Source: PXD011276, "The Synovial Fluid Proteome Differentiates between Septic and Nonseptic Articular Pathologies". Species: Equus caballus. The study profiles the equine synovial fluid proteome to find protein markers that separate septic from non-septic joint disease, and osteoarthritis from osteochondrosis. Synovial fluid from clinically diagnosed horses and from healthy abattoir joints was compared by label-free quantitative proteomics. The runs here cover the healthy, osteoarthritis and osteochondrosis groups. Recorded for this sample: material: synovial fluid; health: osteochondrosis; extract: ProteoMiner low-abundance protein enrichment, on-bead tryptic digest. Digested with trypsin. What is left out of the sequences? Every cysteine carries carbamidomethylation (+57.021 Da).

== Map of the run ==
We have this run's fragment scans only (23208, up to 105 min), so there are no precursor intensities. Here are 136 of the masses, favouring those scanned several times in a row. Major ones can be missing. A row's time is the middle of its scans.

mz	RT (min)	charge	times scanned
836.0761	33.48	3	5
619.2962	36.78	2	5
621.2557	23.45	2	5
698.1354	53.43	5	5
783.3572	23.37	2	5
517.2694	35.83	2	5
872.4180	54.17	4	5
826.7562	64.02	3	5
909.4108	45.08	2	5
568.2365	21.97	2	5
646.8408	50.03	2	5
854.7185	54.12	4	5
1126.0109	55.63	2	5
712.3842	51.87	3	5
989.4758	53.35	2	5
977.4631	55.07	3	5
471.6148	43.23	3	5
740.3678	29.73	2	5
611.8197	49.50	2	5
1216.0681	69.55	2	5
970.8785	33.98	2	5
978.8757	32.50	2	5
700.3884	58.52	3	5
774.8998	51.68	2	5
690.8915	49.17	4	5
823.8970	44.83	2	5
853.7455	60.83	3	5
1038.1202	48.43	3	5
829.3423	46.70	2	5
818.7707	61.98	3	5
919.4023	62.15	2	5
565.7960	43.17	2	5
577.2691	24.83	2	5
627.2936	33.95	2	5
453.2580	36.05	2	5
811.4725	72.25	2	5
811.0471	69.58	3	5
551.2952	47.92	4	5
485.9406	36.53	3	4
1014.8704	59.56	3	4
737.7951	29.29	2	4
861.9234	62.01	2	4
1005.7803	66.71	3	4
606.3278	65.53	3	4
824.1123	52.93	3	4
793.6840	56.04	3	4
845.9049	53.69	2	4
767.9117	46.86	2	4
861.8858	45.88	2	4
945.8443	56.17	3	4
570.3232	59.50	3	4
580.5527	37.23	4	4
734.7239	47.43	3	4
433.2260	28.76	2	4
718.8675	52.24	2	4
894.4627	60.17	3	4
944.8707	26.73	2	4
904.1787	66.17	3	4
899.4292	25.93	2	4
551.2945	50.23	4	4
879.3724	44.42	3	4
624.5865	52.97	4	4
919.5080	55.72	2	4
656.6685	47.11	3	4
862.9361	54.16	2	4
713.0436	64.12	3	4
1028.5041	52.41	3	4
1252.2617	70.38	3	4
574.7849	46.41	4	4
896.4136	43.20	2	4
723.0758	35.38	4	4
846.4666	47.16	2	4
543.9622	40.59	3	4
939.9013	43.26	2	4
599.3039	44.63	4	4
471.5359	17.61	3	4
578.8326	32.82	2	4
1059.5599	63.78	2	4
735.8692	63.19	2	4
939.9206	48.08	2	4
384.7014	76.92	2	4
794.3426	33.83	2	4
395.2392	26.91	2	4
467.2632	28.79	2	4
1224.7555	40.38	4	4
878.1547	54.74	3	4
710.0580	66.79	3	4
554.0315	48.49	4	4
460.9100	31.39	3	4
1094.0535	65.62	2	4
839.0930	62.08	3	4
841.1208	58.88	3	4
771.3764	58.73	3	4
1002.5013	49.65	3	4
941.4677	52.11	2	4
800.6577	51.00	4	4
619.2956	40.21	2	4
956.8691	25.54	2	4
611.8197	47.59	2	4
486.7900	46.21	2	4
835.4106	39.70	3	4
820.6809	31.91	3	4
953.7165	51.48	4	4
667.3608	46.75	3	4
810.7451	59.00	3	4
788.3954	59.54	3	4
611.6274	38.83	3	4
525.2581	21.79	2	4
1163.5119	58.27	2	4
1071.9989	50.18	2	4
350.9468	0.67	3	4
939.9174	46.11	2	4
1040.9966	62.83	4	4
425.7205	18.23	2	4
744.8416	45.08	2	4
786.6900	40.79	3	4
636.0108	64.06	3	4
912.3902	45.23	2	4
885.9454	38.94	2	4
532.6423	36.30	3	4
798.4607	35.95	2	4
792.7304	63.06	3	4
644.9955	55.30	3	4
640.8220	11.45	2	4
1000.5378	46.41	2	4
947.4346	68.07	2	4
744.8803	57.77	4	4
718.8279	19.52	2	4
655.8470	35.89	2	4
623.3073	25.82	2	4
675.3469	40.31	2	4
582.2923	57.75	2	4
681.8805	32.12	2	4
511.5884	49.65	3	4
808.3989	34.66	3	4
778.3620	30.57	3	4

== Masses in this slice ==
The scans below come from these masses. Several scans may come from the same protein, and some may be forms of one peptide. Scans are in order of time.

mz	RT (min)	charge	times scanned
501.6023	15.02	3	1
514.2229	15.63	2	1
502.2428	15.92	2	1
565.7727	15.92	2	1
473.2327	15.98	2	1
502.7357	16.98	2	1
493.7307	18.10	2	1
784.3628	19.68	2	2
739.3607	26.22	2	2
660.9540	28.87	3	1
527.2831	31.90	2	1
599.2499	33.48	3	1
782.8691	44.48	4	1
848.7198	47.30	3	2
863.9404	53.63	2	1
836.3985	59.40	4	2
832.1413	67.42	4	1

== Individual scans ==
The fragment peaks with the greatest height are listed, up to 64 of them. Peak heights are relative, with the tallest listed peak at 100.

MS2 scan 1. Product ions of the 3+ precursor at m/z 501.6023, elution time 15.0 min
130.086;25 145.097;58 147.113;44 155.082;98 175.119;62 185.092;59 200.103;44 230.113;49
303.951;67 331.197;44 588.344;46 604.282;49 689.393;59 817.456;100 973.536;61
Leading candidate: GAATTQGVQTTRPSK
Certainty: firm, 99%
Competing matches: nothing close
From: Immmunoglobulin lambda light chain variable region (IGL, A0A0A1E6G5)
Fragment matches:
- y_1-NH3, 130.086
- y_1, 147.113
- PS internal, 185.092
- b_3, 200.103
- TQ internal, 230.113
- y_3, 331.197
- y_5, 588.344
- y_6, 689.393
- y_7, 817.456
- y_9, 973.536

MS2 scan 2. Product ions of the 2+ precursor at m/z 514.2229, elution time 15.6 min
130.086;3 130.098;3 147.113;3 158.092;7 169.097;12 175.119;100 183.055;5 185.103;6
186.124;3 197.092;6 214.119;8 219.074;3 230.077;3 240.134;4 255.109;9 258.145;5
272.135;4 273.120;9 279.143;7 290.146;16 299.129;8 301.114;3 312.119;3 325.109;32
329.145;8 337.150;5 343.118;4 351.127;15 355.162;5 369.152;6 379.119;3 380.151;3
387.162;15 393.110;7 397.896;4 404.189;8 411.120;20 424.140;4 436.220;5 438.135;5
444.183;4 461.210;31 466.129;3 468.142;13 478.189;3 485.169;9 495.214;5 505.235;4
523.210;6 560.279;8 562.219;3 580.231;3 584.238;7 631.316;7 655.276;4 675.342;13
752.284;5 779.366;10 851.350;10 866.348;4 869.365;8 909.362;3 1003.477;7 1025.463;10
Leading candidate: VNDAVTNDR, carrying an aluminium ion in place of three protons (+23.958 Da) at an undetermined site
Certainty: good, 90%
Competing matches: nothing close
From: a variant or close relative of Immmunoglobulin lambda light chain variable region (IGL, A0A0A1E470)
Fragment matches:
- y_1-NH3, 158.092
- y_1, 175.119
- a_2, 186.124
- b_2-NH3, 197.092
- b_2, 214.119
- ND internal, 230.077
- y_2-H2O, 272.135
- y_2-NH3, 273.120
- y_2, 290.146
- a_3, 325.109
- y_3-NH3, 387.162
- y_3, 404.189
- b_4, 424.140
- a_5, 495.214
- y_4, 505.235
- b_5, 523.210
- y_6, 675.342

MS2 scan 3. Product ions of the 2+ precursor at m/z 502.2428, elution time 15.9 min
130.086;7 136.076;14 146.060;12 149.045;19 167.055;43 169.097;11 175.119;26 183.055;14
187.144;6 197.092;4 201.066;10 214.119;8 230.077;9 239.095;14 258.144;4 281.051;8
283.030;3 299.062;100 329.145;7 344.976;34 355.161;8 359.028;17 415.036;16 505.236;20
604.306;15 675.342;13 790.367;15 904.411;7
Against scan 2, this peptide measures about 23.96 Da lighter. The peaks in common include that scan's b_2, y_1, y_4 and y_6.
Leading candidate: VNDAVTNDR
Certainty: firm, 99%
Competing matches: nothing close
From: a variant or close relative of Immmunoglobulin lambda light chain variable region (IGL, A0A0A1E470)
Fragment matches:
- y_1, 175.119
- b_2-NH3, 197.092
- b_2, 214.119
- b_3, 329.145
- y_4, 505.236
- y_5, 604.306
- y_6, 675.342
- y_7, 790.367
- y_8, 904.411

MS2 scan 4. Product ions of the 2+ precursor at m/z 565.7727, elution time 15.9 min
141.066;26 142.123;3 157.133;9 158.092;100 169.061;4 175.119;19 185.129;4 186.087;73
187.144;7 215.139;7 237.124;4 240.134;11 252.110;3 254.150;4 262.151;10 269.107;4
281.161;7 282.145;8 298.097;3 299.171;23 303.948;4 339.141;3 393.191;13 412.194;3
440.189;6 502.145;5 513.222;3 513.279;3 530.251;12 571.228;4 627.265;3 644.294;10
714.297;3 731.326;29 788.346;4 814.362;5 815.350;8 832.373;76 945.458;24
Leading candidate: NAITSNHMSR
Certainty: firm, 99%
Competing matches: nothing close
From: Complement factor H (CFH, F6ZQ77)
Fragment matches:
- AI-CO internal, 157.133
- a_2, 158.092
- b_2-NH3, 169.061
- y_1, 175.119
- AI internal, 185.129
- b_2, 186.087
- IT-CO internal, 187.144
- IT internal, 215.139
- NH internal, 252.110
- y_2, 262.151
- HM internal, 269.107
- b_3-H2O, 281.161
- b_3-NH3, 282.145
- b_3, 299.171
- SNH internal, 339.141
- y_3, 393.191
- TSNH internal, 440.189
- y_4-NH3, 513.222
- y_4, 530.251
- y_5-NH3, 627.265
- y_5, 644.294
- y_6-NH3, 714.297
- y_6, 731.326
- y_7-H2O, 814.362
- y_7-NH3, 815.350
- y_7, 832.373
- y_8, 945.458

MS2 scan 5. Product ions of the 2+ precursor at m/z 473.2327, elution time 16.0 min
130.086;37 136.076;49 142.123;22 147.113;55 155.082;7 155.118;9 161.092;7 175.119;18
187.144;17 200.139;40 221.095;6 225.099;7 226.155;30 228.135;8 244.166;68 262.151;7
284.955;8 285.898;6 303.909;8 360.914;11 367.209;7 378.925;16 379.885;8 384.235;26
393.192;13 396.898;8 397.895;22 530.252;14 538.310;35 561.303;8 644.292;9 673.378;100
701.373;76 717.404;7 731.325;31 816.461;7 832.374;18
Against scan 4, the neutral mass is about 185.08 Da lighter. Recurring here: that scan's y_1, y_2, y_3, y_4, y_5, y_6 and y_7.
Leading candidate: ITSNHMSR
Certainty: firm, 99%
Competing matches: nothing close
From: Complement factor H (CFH, F6ZQ77)
Fragment matches:
- y_1, 175.119
- a_2, 187.144
- y_2, 262.151
- y_3, 393.192
- y_4, 530.252
- y_5, 644.292
- y_6, 731.325
- y_7, 832.374

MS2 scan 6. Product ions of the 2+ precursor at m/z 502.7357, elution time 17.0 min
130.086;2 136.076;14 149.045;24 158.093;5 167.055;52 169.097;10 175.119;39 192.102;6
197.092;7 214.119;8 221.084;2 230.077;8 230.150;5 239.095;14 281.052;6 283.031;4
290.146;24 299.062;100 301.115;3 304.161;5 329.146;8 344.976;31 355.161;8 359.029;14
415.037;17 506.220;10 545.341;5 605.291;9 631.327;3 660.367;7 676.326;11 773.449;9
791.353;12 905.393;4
Compared with scan 3, this peptide measures about 0.99 Da heavier. The peaks in common include that scan's b_2, b_3 and y_1. Moved by the same mass: scan 3's y_4 to 506.220, y_5 to 605.291, y_6 to 676.326, y_7 to 791.353, y_8 to 905.393.
Leading candidate: VNDAVTN(+0.98)DR
Certainty: firm, 98%
Competing matches: nothing close
From: a variant or close relative of Immmunoglobulin lambda light chain variable region (IGL, A0A0A1E470)
Fragment matches:
- y_1-NH3, 158.093
- y_1, 175.119
- b_2-NH3, 197.092
- b_2, 214.119
- y_2, 290.146
- NDA internal, 301.115
- b_3, 329.146
- y_4, 506.220
- y_5, 605.291
- y_6, 676.326
- y_7, 791.353
- y_8, 905.393

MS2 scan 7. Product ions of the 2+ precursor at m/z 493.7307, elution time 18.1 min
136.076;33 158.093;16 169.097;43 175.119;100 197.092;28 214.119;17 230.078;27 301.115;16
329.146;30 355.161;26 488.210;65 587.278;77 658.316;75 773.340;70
Against scan 3, the neutral mass is about 17.02 Da lighter. Recurring here: that scan's b_2, b_3 and y_1. Moved by the same mass: scan 3's y_4 to 488.210, y_5 to 587.278, y_6 to 658.316, y_7 to 773.340.
Leading candidate: VNDAVTN(-17.03)DR
Certainty: fair, 70%
Competing matches: nothing close
From: a variant or close relative of Immmunoglobulin lambda light chain variable region (IGL, A0A0A1E470), if the peptide is right
Fragment matches:
- y_1-NH3, 158.093
- y_1, 175.119
- b_2-NH3, 197.092
- b_2, 214.119
- ND internal, 230.078
- NDA internal, 301.115
- b_3, 329.146
- y_4, 488.210
- y_5, 587.278
- y_6, 658.316
- y_7, 773.340

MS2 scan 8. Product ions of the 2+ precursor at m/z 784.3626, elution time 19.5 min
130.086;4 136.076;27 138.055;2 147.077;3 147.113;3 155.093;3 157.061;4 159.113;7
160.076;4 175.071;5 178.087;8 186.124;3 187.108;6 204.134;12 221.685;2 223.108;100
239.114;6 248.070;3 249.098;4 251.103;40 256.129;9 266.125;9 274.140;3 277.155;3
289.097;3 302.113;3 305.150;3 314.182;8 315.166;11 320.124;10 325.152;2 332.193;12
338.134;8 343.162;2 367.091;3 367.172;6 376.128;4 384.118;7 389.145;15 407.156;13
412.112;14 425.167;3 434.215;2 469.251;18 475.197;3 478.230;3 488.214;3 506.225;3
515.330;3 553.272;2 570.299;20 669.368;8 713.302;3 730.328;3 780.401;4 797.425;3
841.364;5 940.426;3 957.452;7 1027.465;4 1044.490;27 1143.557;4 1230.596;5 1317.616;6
Leading candidate: SYSSVSCQVTHQGK
Certainty: firm, 99%
Competing matches: nothing close
From: a variant or close relative of Immmunoglobulin lambda light chain variable region (IGL, A0A0A1E470)
Fragment matches:
- y_1-NH3, 130.086
- immonium Y, 136.076
- SS-CO internal, 147.077
- y_1, 147.113
- SS-H2O internal, 157.061
- SS internal, 175.071
- y_2-H2O, 186.124
- y_2-NH3, 187.108
- y_2, 204.134
- a_2, 223.108
- TH internal, 239.114
- SC internal, 248.070
- b_2, 251.103
- SSV-H2O internal, 256.129
- HQ internal, 266.125
- SSV internal, 274.140
- CQ internal, 289.097
- y_3-H2O, 314.182
- y_3-NH3, 315.166
- b_3-H2O, 320.124
- y_3, 332.193
- b_3, 338.134
- THQ internal, 367.172
- SCQ internal, 376.128
- b_4-H2O, 407.156
- b_4, 425.167
- y_4, 469.251
- VSCQ internal, 475.197
- b_5-H2O, 506.225
- y_5-NH3, 553.272
- y_5, 570.299
- y_6, 669.368
- y_7-NH3, 780.401
- y_7, 797.425
- y_8-NH3, 940.426
- y_8, 957.452
- y_9-NH3, 1027.465
- y_9, 1044.490
- y_10, 1143.557
- y_11, 1230.596
- y_12, 1317.616

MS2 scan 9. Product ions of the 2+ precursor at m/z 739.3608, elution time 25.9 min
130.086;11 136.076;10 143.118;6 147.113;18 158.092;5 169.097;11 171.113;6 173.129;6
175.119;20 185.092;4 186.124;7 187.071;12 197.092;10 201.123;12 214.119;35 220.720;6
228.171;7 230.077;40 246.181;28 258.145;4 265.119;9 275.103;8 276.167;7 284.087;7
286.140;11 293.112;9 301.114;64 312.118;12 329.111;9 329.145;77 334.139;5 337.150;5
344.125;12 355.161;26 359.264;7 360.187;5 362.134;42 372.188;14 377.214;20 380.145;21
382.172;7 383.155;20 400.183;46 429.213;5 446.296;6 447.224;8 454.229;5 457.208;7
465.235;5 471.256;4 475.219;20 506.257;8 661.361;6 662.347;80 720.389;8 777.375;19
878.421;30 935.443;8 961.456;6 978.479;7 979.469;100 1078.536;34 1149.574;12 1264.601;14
Leading candidate: VNDAVTTDGVQ(+0.98)TTR
Certainty: firm, 99%
Competing matches: nothing close
From: Immmunoglobulin lambda light chain variable region (IGL, A0A0A1E470)
Fragment matches:
- AV-CO internal, 143.118
- y_1-NH3, 158.092
- AV internal, 171.113
- VT-CO internal, 173.129
- y_1, 175.119
- a_2, 186.124
- DA internal, 187.071
- b_2-NH3, 197.092
- VT internal, 201.123
- b_2, 214.119
- ND internal, 230.077
- y_2, 276.167
- DAV internal, 286.140
- NDA internal, 301.114
- b_3-NH3, 312.118
- b_3, 329.145
- y_3-NH3, 360.187
- a_4, 372.188
- y_3, 377.214
- b_4-H2O, 382.172
- b_4-NH3, 383.155
- b_4, 400.183
- y_4, 506.257
- y_6, 662.347
- y_7, 777.375
- y_8, 878.421
- y_9-H2O, 961.456
- y_9, 979.469
- y_10, 1078.536
- y_11, 1149.574
- y_12, 1264.601

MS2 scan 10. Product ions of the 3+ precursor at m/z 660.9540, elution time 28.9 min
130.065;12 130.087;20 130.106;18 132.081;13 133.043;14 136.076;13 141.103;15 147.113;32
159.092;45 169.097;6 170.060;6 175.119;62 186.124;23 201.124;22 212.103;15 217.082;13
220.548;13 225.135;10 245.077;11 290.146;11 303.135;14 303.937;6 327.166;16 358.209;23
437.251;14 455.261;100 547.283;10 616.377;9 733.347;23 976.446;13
Leading candidate: GKWGSVCDDGWGEKEDR
Certainty: good, 90%
Competing matches: nothing close
From: CD5 molecule like (CD5L, A0A9L0TP99)
Fragment matches:
- immonium C(cam), 133.043
- immonium W, 159.092
- b_2-NH3, 169.097
- y_1, 175.119
- b_2, 186.124
- y_2, 290.146
- y_4, 547.283
- y_6, 733.347
- y_8, 976.446

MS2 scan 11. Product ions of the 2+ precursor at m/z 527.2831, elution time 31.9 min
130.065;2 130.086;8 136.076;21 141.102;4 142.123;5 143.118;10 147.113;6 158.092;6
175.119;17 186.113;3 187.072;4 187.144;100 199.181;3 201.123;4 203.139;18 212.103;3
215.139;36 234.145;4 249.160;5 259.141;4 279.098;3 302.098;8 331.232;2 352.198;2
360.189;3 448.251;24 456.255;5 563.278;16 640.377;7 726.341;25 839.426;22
Leading candidate: TLIYATN(+0.98)TR
Certainty: good, 85%
Competing matches: TLLEFTSSR [speculative, 10%]
From: a variant or close relative of Immmunoglobulin lambda light chain variable region (IGL, A0A0A1E470)
Fragment matches (best match):
- immonium Y, 136.076
- y_1-NH3, 158.092
- y_1, 175.119
- a_2, 187.144
- b_2, 215.139
- y_2-NH3, 259.141
- y_5, 563.278
- y_6, 726.341
- y_7, 839.426

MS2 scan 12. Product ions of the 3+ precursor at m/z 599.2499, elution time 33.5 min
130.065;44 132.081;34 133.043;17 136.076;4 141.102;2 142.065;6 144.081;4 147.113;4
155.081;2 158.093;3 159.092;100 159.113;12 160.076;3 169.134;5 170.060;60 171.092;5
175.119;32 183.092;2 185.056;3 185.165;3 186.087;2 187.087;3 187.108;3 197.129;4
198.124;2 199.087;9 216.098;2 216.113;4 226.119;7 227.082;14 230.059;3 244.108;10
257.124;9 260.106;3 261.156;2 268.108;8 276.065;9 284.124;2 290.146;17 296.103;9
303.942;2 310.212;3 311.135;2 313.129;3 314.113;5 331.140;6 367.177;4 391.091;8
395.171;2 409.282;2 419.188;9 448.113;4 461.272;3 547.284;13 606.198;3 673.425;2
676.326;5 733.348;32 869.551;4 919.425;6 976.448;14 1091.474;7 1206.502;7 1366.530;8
Relative to scan 10, this peptide measures about 185.11 Da lighter. Recurring here: that scan's y_1, y_2, y_4, y_6 and y_8.
Leading candidate: WGSVCDDGWGEKEDR
Certainty: firm, 99%
Competing matches: nothing close
From: CD5 molecule like (CD5L, A0A9L0TP99)
Fragment matches:
- immonium C(cam), 133.043
- y_1-NH3, 158.093
- immonium W, 159.092
- SV-CO internal, 159.113
- y_1, 175.119
- SV internal, 187.108
- a_2, 216.113
- b_2, 244.108
- VC internal, 260.106
- CD internal, 276.065
- y_2, 290.146
- b_3-H2O, 313.129
- b_3, 331.140
- y_6 2+, 367.177
- CDD internal, 391.091
- y_3, 419.188
- CDDG internal, 448.113
- y_4, 547.284
- y_5, 676.326
- y_6, 733.348
- y_7, 919.425
- y_8, 976.448
- y_9, 1091.474
- y_10, 1206.502
- y_11, 1366.530

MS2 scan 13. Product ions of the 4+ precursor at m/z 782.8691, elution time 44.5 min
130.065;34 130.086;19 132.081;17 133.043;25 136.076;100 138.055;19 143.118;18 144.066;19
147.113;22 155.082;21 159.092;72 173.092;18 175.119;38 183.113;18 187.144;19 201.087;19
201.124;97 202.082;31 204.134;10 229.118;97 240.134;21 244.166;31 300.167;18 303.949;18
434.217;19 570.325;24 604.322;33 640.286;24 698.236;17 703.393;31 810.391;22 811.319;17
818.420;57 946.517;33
Leading candidate: VEVEKEGHWGAVCDDGWDIKDVAVVCR
Certainty: good, 90%
Competing matches: nothing close
From: CD5 molecule like (CD5L, A0A9L0TP99)
Fragment matches:
- immonium C(cam), 133.043
- immonium W, 159.092
- y_1, 175.119
- a_2, 201.124
- b_2, 229.118
- y_3, 434.217
- y_5, 604.322
- y_6, 703.393
- y_7, 818.420
- y_8, 946.517

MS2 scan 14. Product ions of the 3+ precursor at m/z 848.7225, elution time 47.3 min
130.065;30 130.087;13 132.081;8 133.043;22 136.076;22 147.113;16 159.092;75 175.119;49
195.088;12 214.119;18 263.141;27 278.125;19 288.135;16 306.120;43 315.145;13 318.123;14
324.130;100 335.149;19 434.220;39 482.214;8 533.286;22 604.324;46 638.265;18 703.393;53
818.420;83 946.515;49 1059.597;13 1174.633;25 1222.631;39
Relative to scan 13, the neutral mass is about 584.30 Da lighter. The peaks in common include that scan's y_1, y_3, y_5, y_6, y_7 and y_8.
Leading candidate: EGHWGAVCDDGWDIKDVAVVCR
Certainty: firm, 99%
Competing matches: nothing close
From: CD5 molecule like (CD5L, A0A9L0TP99)
Fragment matches:
- immonium C(cam), 133.043
- immonium W, 159.092
- y_1, 175.119
- GH internal, 195.088
- b_3-H2O, 306.120
- WGA internal, 315.145
- y_2-NH3, 318.123
- b_3, 324.130
- y_2, 335.149
- y_3, 434.220
- y_4, 533.286
- y_5, 604.324
- b_6, 638.265
- y_6, 703.393
- y_7, 818.420
- y_8, 946.515
- y_9, 1059.597
- y_10, 1174.633

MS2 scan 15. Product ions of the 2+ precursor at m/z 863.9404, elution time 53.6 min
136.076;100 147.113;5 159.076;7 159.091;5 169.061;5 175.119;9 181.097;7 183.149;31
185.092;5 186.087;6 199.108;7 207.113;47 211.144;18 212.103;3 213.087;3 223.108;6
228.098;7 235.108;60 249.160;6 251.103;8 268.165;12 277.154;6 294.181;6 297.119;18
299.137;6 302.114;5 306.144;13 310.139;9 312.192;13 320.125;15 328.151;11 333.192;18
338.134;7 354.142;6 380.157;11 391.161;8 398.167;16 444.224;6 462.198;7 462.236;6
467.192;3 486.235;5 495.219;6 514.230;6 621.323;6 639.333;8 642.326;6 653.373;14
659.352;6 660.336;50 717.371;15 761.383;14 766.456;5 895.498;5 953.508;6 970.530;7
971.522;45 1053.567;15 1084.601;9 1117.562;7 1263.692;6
Leading candidate: YAASSYLPLTPTQ(+0.98)WK
Certainty: firm, 99%
Competing matches: nothing close
From: Immmunoglobulin lambda light chain variable region (IGL, A0A0A1E6G5)
Fragment matches:
- immonium Y, 136.076
- y_1, 147.113
- AS internal, 159.076
- immonium W, 159.091
- TP-H2O internal, 181.097
- LP-CO internal, 183.149
- TP internal, 199.108
- a_2, 207.113
- LP internal, 211.144
- SY-CO internal, 223.108
- b_2, 235.108
- YL-CO internal, 249.160
- SY internal, 251.103
- YL internal, 277.154
- PLT-H2O internal, 294.181
- b_3, 306.144
- PTQ(+0.98)-H2O internal, 310.139
- PLT internal, 312.192
- SSY-H2O internal, 320.125
- PTQ(+0.98) internal, 328.151
- y_2, 333.192
- SSY internal, 338.134
- y_3-H2O, 444.224
- b_5-H2O, 462.198
- y_3, 462.236
- PTQ(+0.98)W internal, 514.230
- PLTPTQ(+0.98) internal, 639.333
- y_5-H2O, 642.326
- y_5, 660.336
- y_6, 761.383
- y_8-H2O, 953.508
- y_8, 971.522
- y_9, 1084.601

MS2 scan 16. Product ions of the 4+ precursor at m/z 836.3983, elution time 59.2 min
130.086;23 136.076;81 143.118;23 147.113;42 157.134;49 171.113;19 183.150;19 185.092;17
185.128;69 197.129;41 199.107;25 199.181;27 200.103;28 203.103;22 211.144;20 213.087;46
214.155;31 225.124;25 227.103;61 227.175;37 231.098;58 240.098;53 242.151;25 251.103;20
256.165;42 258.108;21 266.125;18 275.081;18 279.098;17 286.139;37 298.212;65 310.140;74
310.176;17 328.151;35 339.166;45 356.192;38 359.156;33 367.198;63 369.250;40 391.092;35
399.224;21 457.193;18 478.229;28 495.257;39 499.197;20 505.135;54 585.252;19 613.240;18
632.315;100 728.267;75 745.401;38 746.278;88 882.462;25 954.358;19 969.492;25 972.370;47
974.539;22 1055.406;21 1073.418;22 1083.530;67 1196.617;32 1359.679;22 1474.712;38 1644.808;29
Leading candidate: QLNCDDPETEQAALLAVDYINSHIHQGYK
Certainty: firm, 99%
Competing matches: nothing close
From: Alpha-2-HS-glycoprotein (AHSG, A0A5F5Q0V8)
Fragment matches:
- y_1-NH3, 130.086
- immonium Y, 136.076
- AV-CO internal, 143.118
- y_1, 147.113
- AL-CO internal, 157.134
- AV internal, 171.113
- DP-CO internal, 185.092
- AL internal, 185.128
- PE-CO internal, 199.107
- LL-CO internal, 199.181
- QA internal, 200.103
- ET-CO internal, 203.103
- DP internal, 213.087
- a_2, 214.155
- b_2-NH3, 225.124
- PE internal, 227.103
- LL internal, 227.175
- ET internal, 231.098
- EQ-H2O internal, 240.098
- b_2, 242.151
- DY-CO internal, 251.103
- AAL internal, 256.165
- EQ internal, 258.108
- HQ internal, 266.125
- NC internal, 275.081
- DY internal, 279.098
- AVD internal, 286.139
- ALL internal, 298.212
- PET-H2O internal, 310.140
- y_2, 310.176
- PET internal, 328.151
- b_3-NH3, 339.166
- b_3, 356.192
- TEQ internal, 359.156
- y_3, 367.198
- AALL internal, 369.250
- CDD internal, 391.092
- LAVD internal, 399.224
- PETE internal, 457.193
- y_4-NH3, 478.229
- y_4, 495.257
- b_4-NH3, 499.197
- NCDD internal, 505.135
- PETEQ internal, 585.252
- b_5-H2O, 613.240
- y_5, 632.315
- b_6-H2O, 728.267
- y_6, 745.401
- b_6, 746.278
- y_7, 882.462
- b_8-H2O, 954.358
- y_8, 969.492
- b_8, 972.370
- b_9-H2O, 1055.406
- b_9, 1073.418
- y_9, 1083.530
- y_10, 1196.617
- y_11, 1359.679
- y_12, 1474.712
- y_14, 1644.808

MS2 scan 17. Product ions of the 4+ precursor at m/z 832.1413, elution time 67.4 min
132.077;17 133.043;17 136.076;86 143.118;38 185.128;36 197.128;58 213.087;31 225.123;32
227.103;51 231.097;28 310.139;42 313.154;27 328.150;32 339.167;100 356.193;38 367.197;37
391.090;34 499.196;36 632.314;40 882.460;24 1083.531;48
Against scan 16, this peptide measures about 17.03 Da lighter. Recurring here: that scan's y_3, y_5, y_7 and y_9. Moved by the same mass: that scan's b_2 to 225.123, b_3 to 339.167.
Leading candidate: (-17.03)-QLNCDDPETEQAALLAVDYINSHIHQGYK
Certainty: good, 90%
Competing matches: nothing close
From: Alpha-2-HS-glycoprotein (AHSG, A0A5F5Q0V8)
Fragment matches:
- immonium C(cam), 133.043
- immonium Y, 136.076
- AL internal, 185.128
- a_2, 197.128
- DP internal, 213.087
- b_2, 225.123
- PE internal, 227.103
- ET internal, 231.097
- PET-H2O internal, 310.139
- PET internal, 328.150
- b_3, 339.167
- y_3, 367.197
- CDD internal, 391.090
- b_4, 499.196
- y_5, 632.314
- y_7, 882.460
- y_9, 1083.531

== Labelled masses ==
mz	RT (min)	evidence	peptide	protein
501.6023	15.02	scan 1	GAATTQGVQTTRPSK	IGL
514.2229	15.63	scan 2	VNDAVTNDR and an aluminium ion in place of three protons (+23.958 Da), position not fixed by the fragments	a variant or close relative of IGL
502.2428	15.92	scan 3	VNDAVTNDR	a variant or close relative of IGL
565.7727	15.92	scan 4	NAITSNHMSR	CFH
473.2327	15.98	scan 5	ITSNHMSR	CFH
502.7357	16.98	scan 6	VNDAVTN(+0.98)DR	a variant or close relative of IGL
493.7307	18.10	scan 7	VNDAVTN(-17.03)DR (uncertain)	a variant or close relative of IGL, if the peptide is right
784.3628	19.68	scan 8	SYSSVSCQVTHQGK	a variant or close relative of IGL
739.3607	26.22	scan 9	VNDAVTTDGVQ(+0.98)TTR	IGL
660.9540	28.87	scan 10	GKWGSVCDDGWGEKEDR	CD5L
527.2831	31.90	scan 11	TLIYATN(+0.98)TR	a variant or close relative of IGL
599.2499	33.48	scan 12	WGSVCDDGWGEKEDR	CD5L
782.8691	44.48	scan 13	VEVEKEGHWGAVCDDGWDIKDVAVVCR	CD5L
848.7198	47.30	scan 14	EGHWGAVCDDGWDIKDVAVVCR	CD5L
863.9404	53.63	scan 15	YAASSYLPLTPTQ(+0.98)WK	IGL
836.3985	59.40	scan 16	QLNCDDPETEQAALLAVDYINSHIHQGYK	AHSG
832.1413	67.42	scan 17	(-17.03)-QLNCDDPETEQAALLAVDYINSHIHQGYK	AHSG

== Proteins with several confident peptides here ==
- Scans 1 and 15: 2 peptides of Immmunoglobulin lambda light chain variable region (IGL, A0A0A1E6G5). These scans cover residues 171-185 and 191-205 of its 220 residues.
- Scans 2, 3, 6, 8, 9 and 11: 4 peptides of Immmunoglobulin lambda light chain variable region (IGL, A0A0A1E470) or of its close relatives. Scan 7 may belong here too.
- Scans 4 and 5: 2 peptides of Complement factor H (CFH, F6ZQ77). These scans cover residues 1011-1020 of its 1191 residues.
- Scans 10, 12, 13 and 14: 4 peptides of CD5 molecule like (CD5L, A0A9L0TP99). These scans cover residues 79-105 and 297-313 of its 389 residues.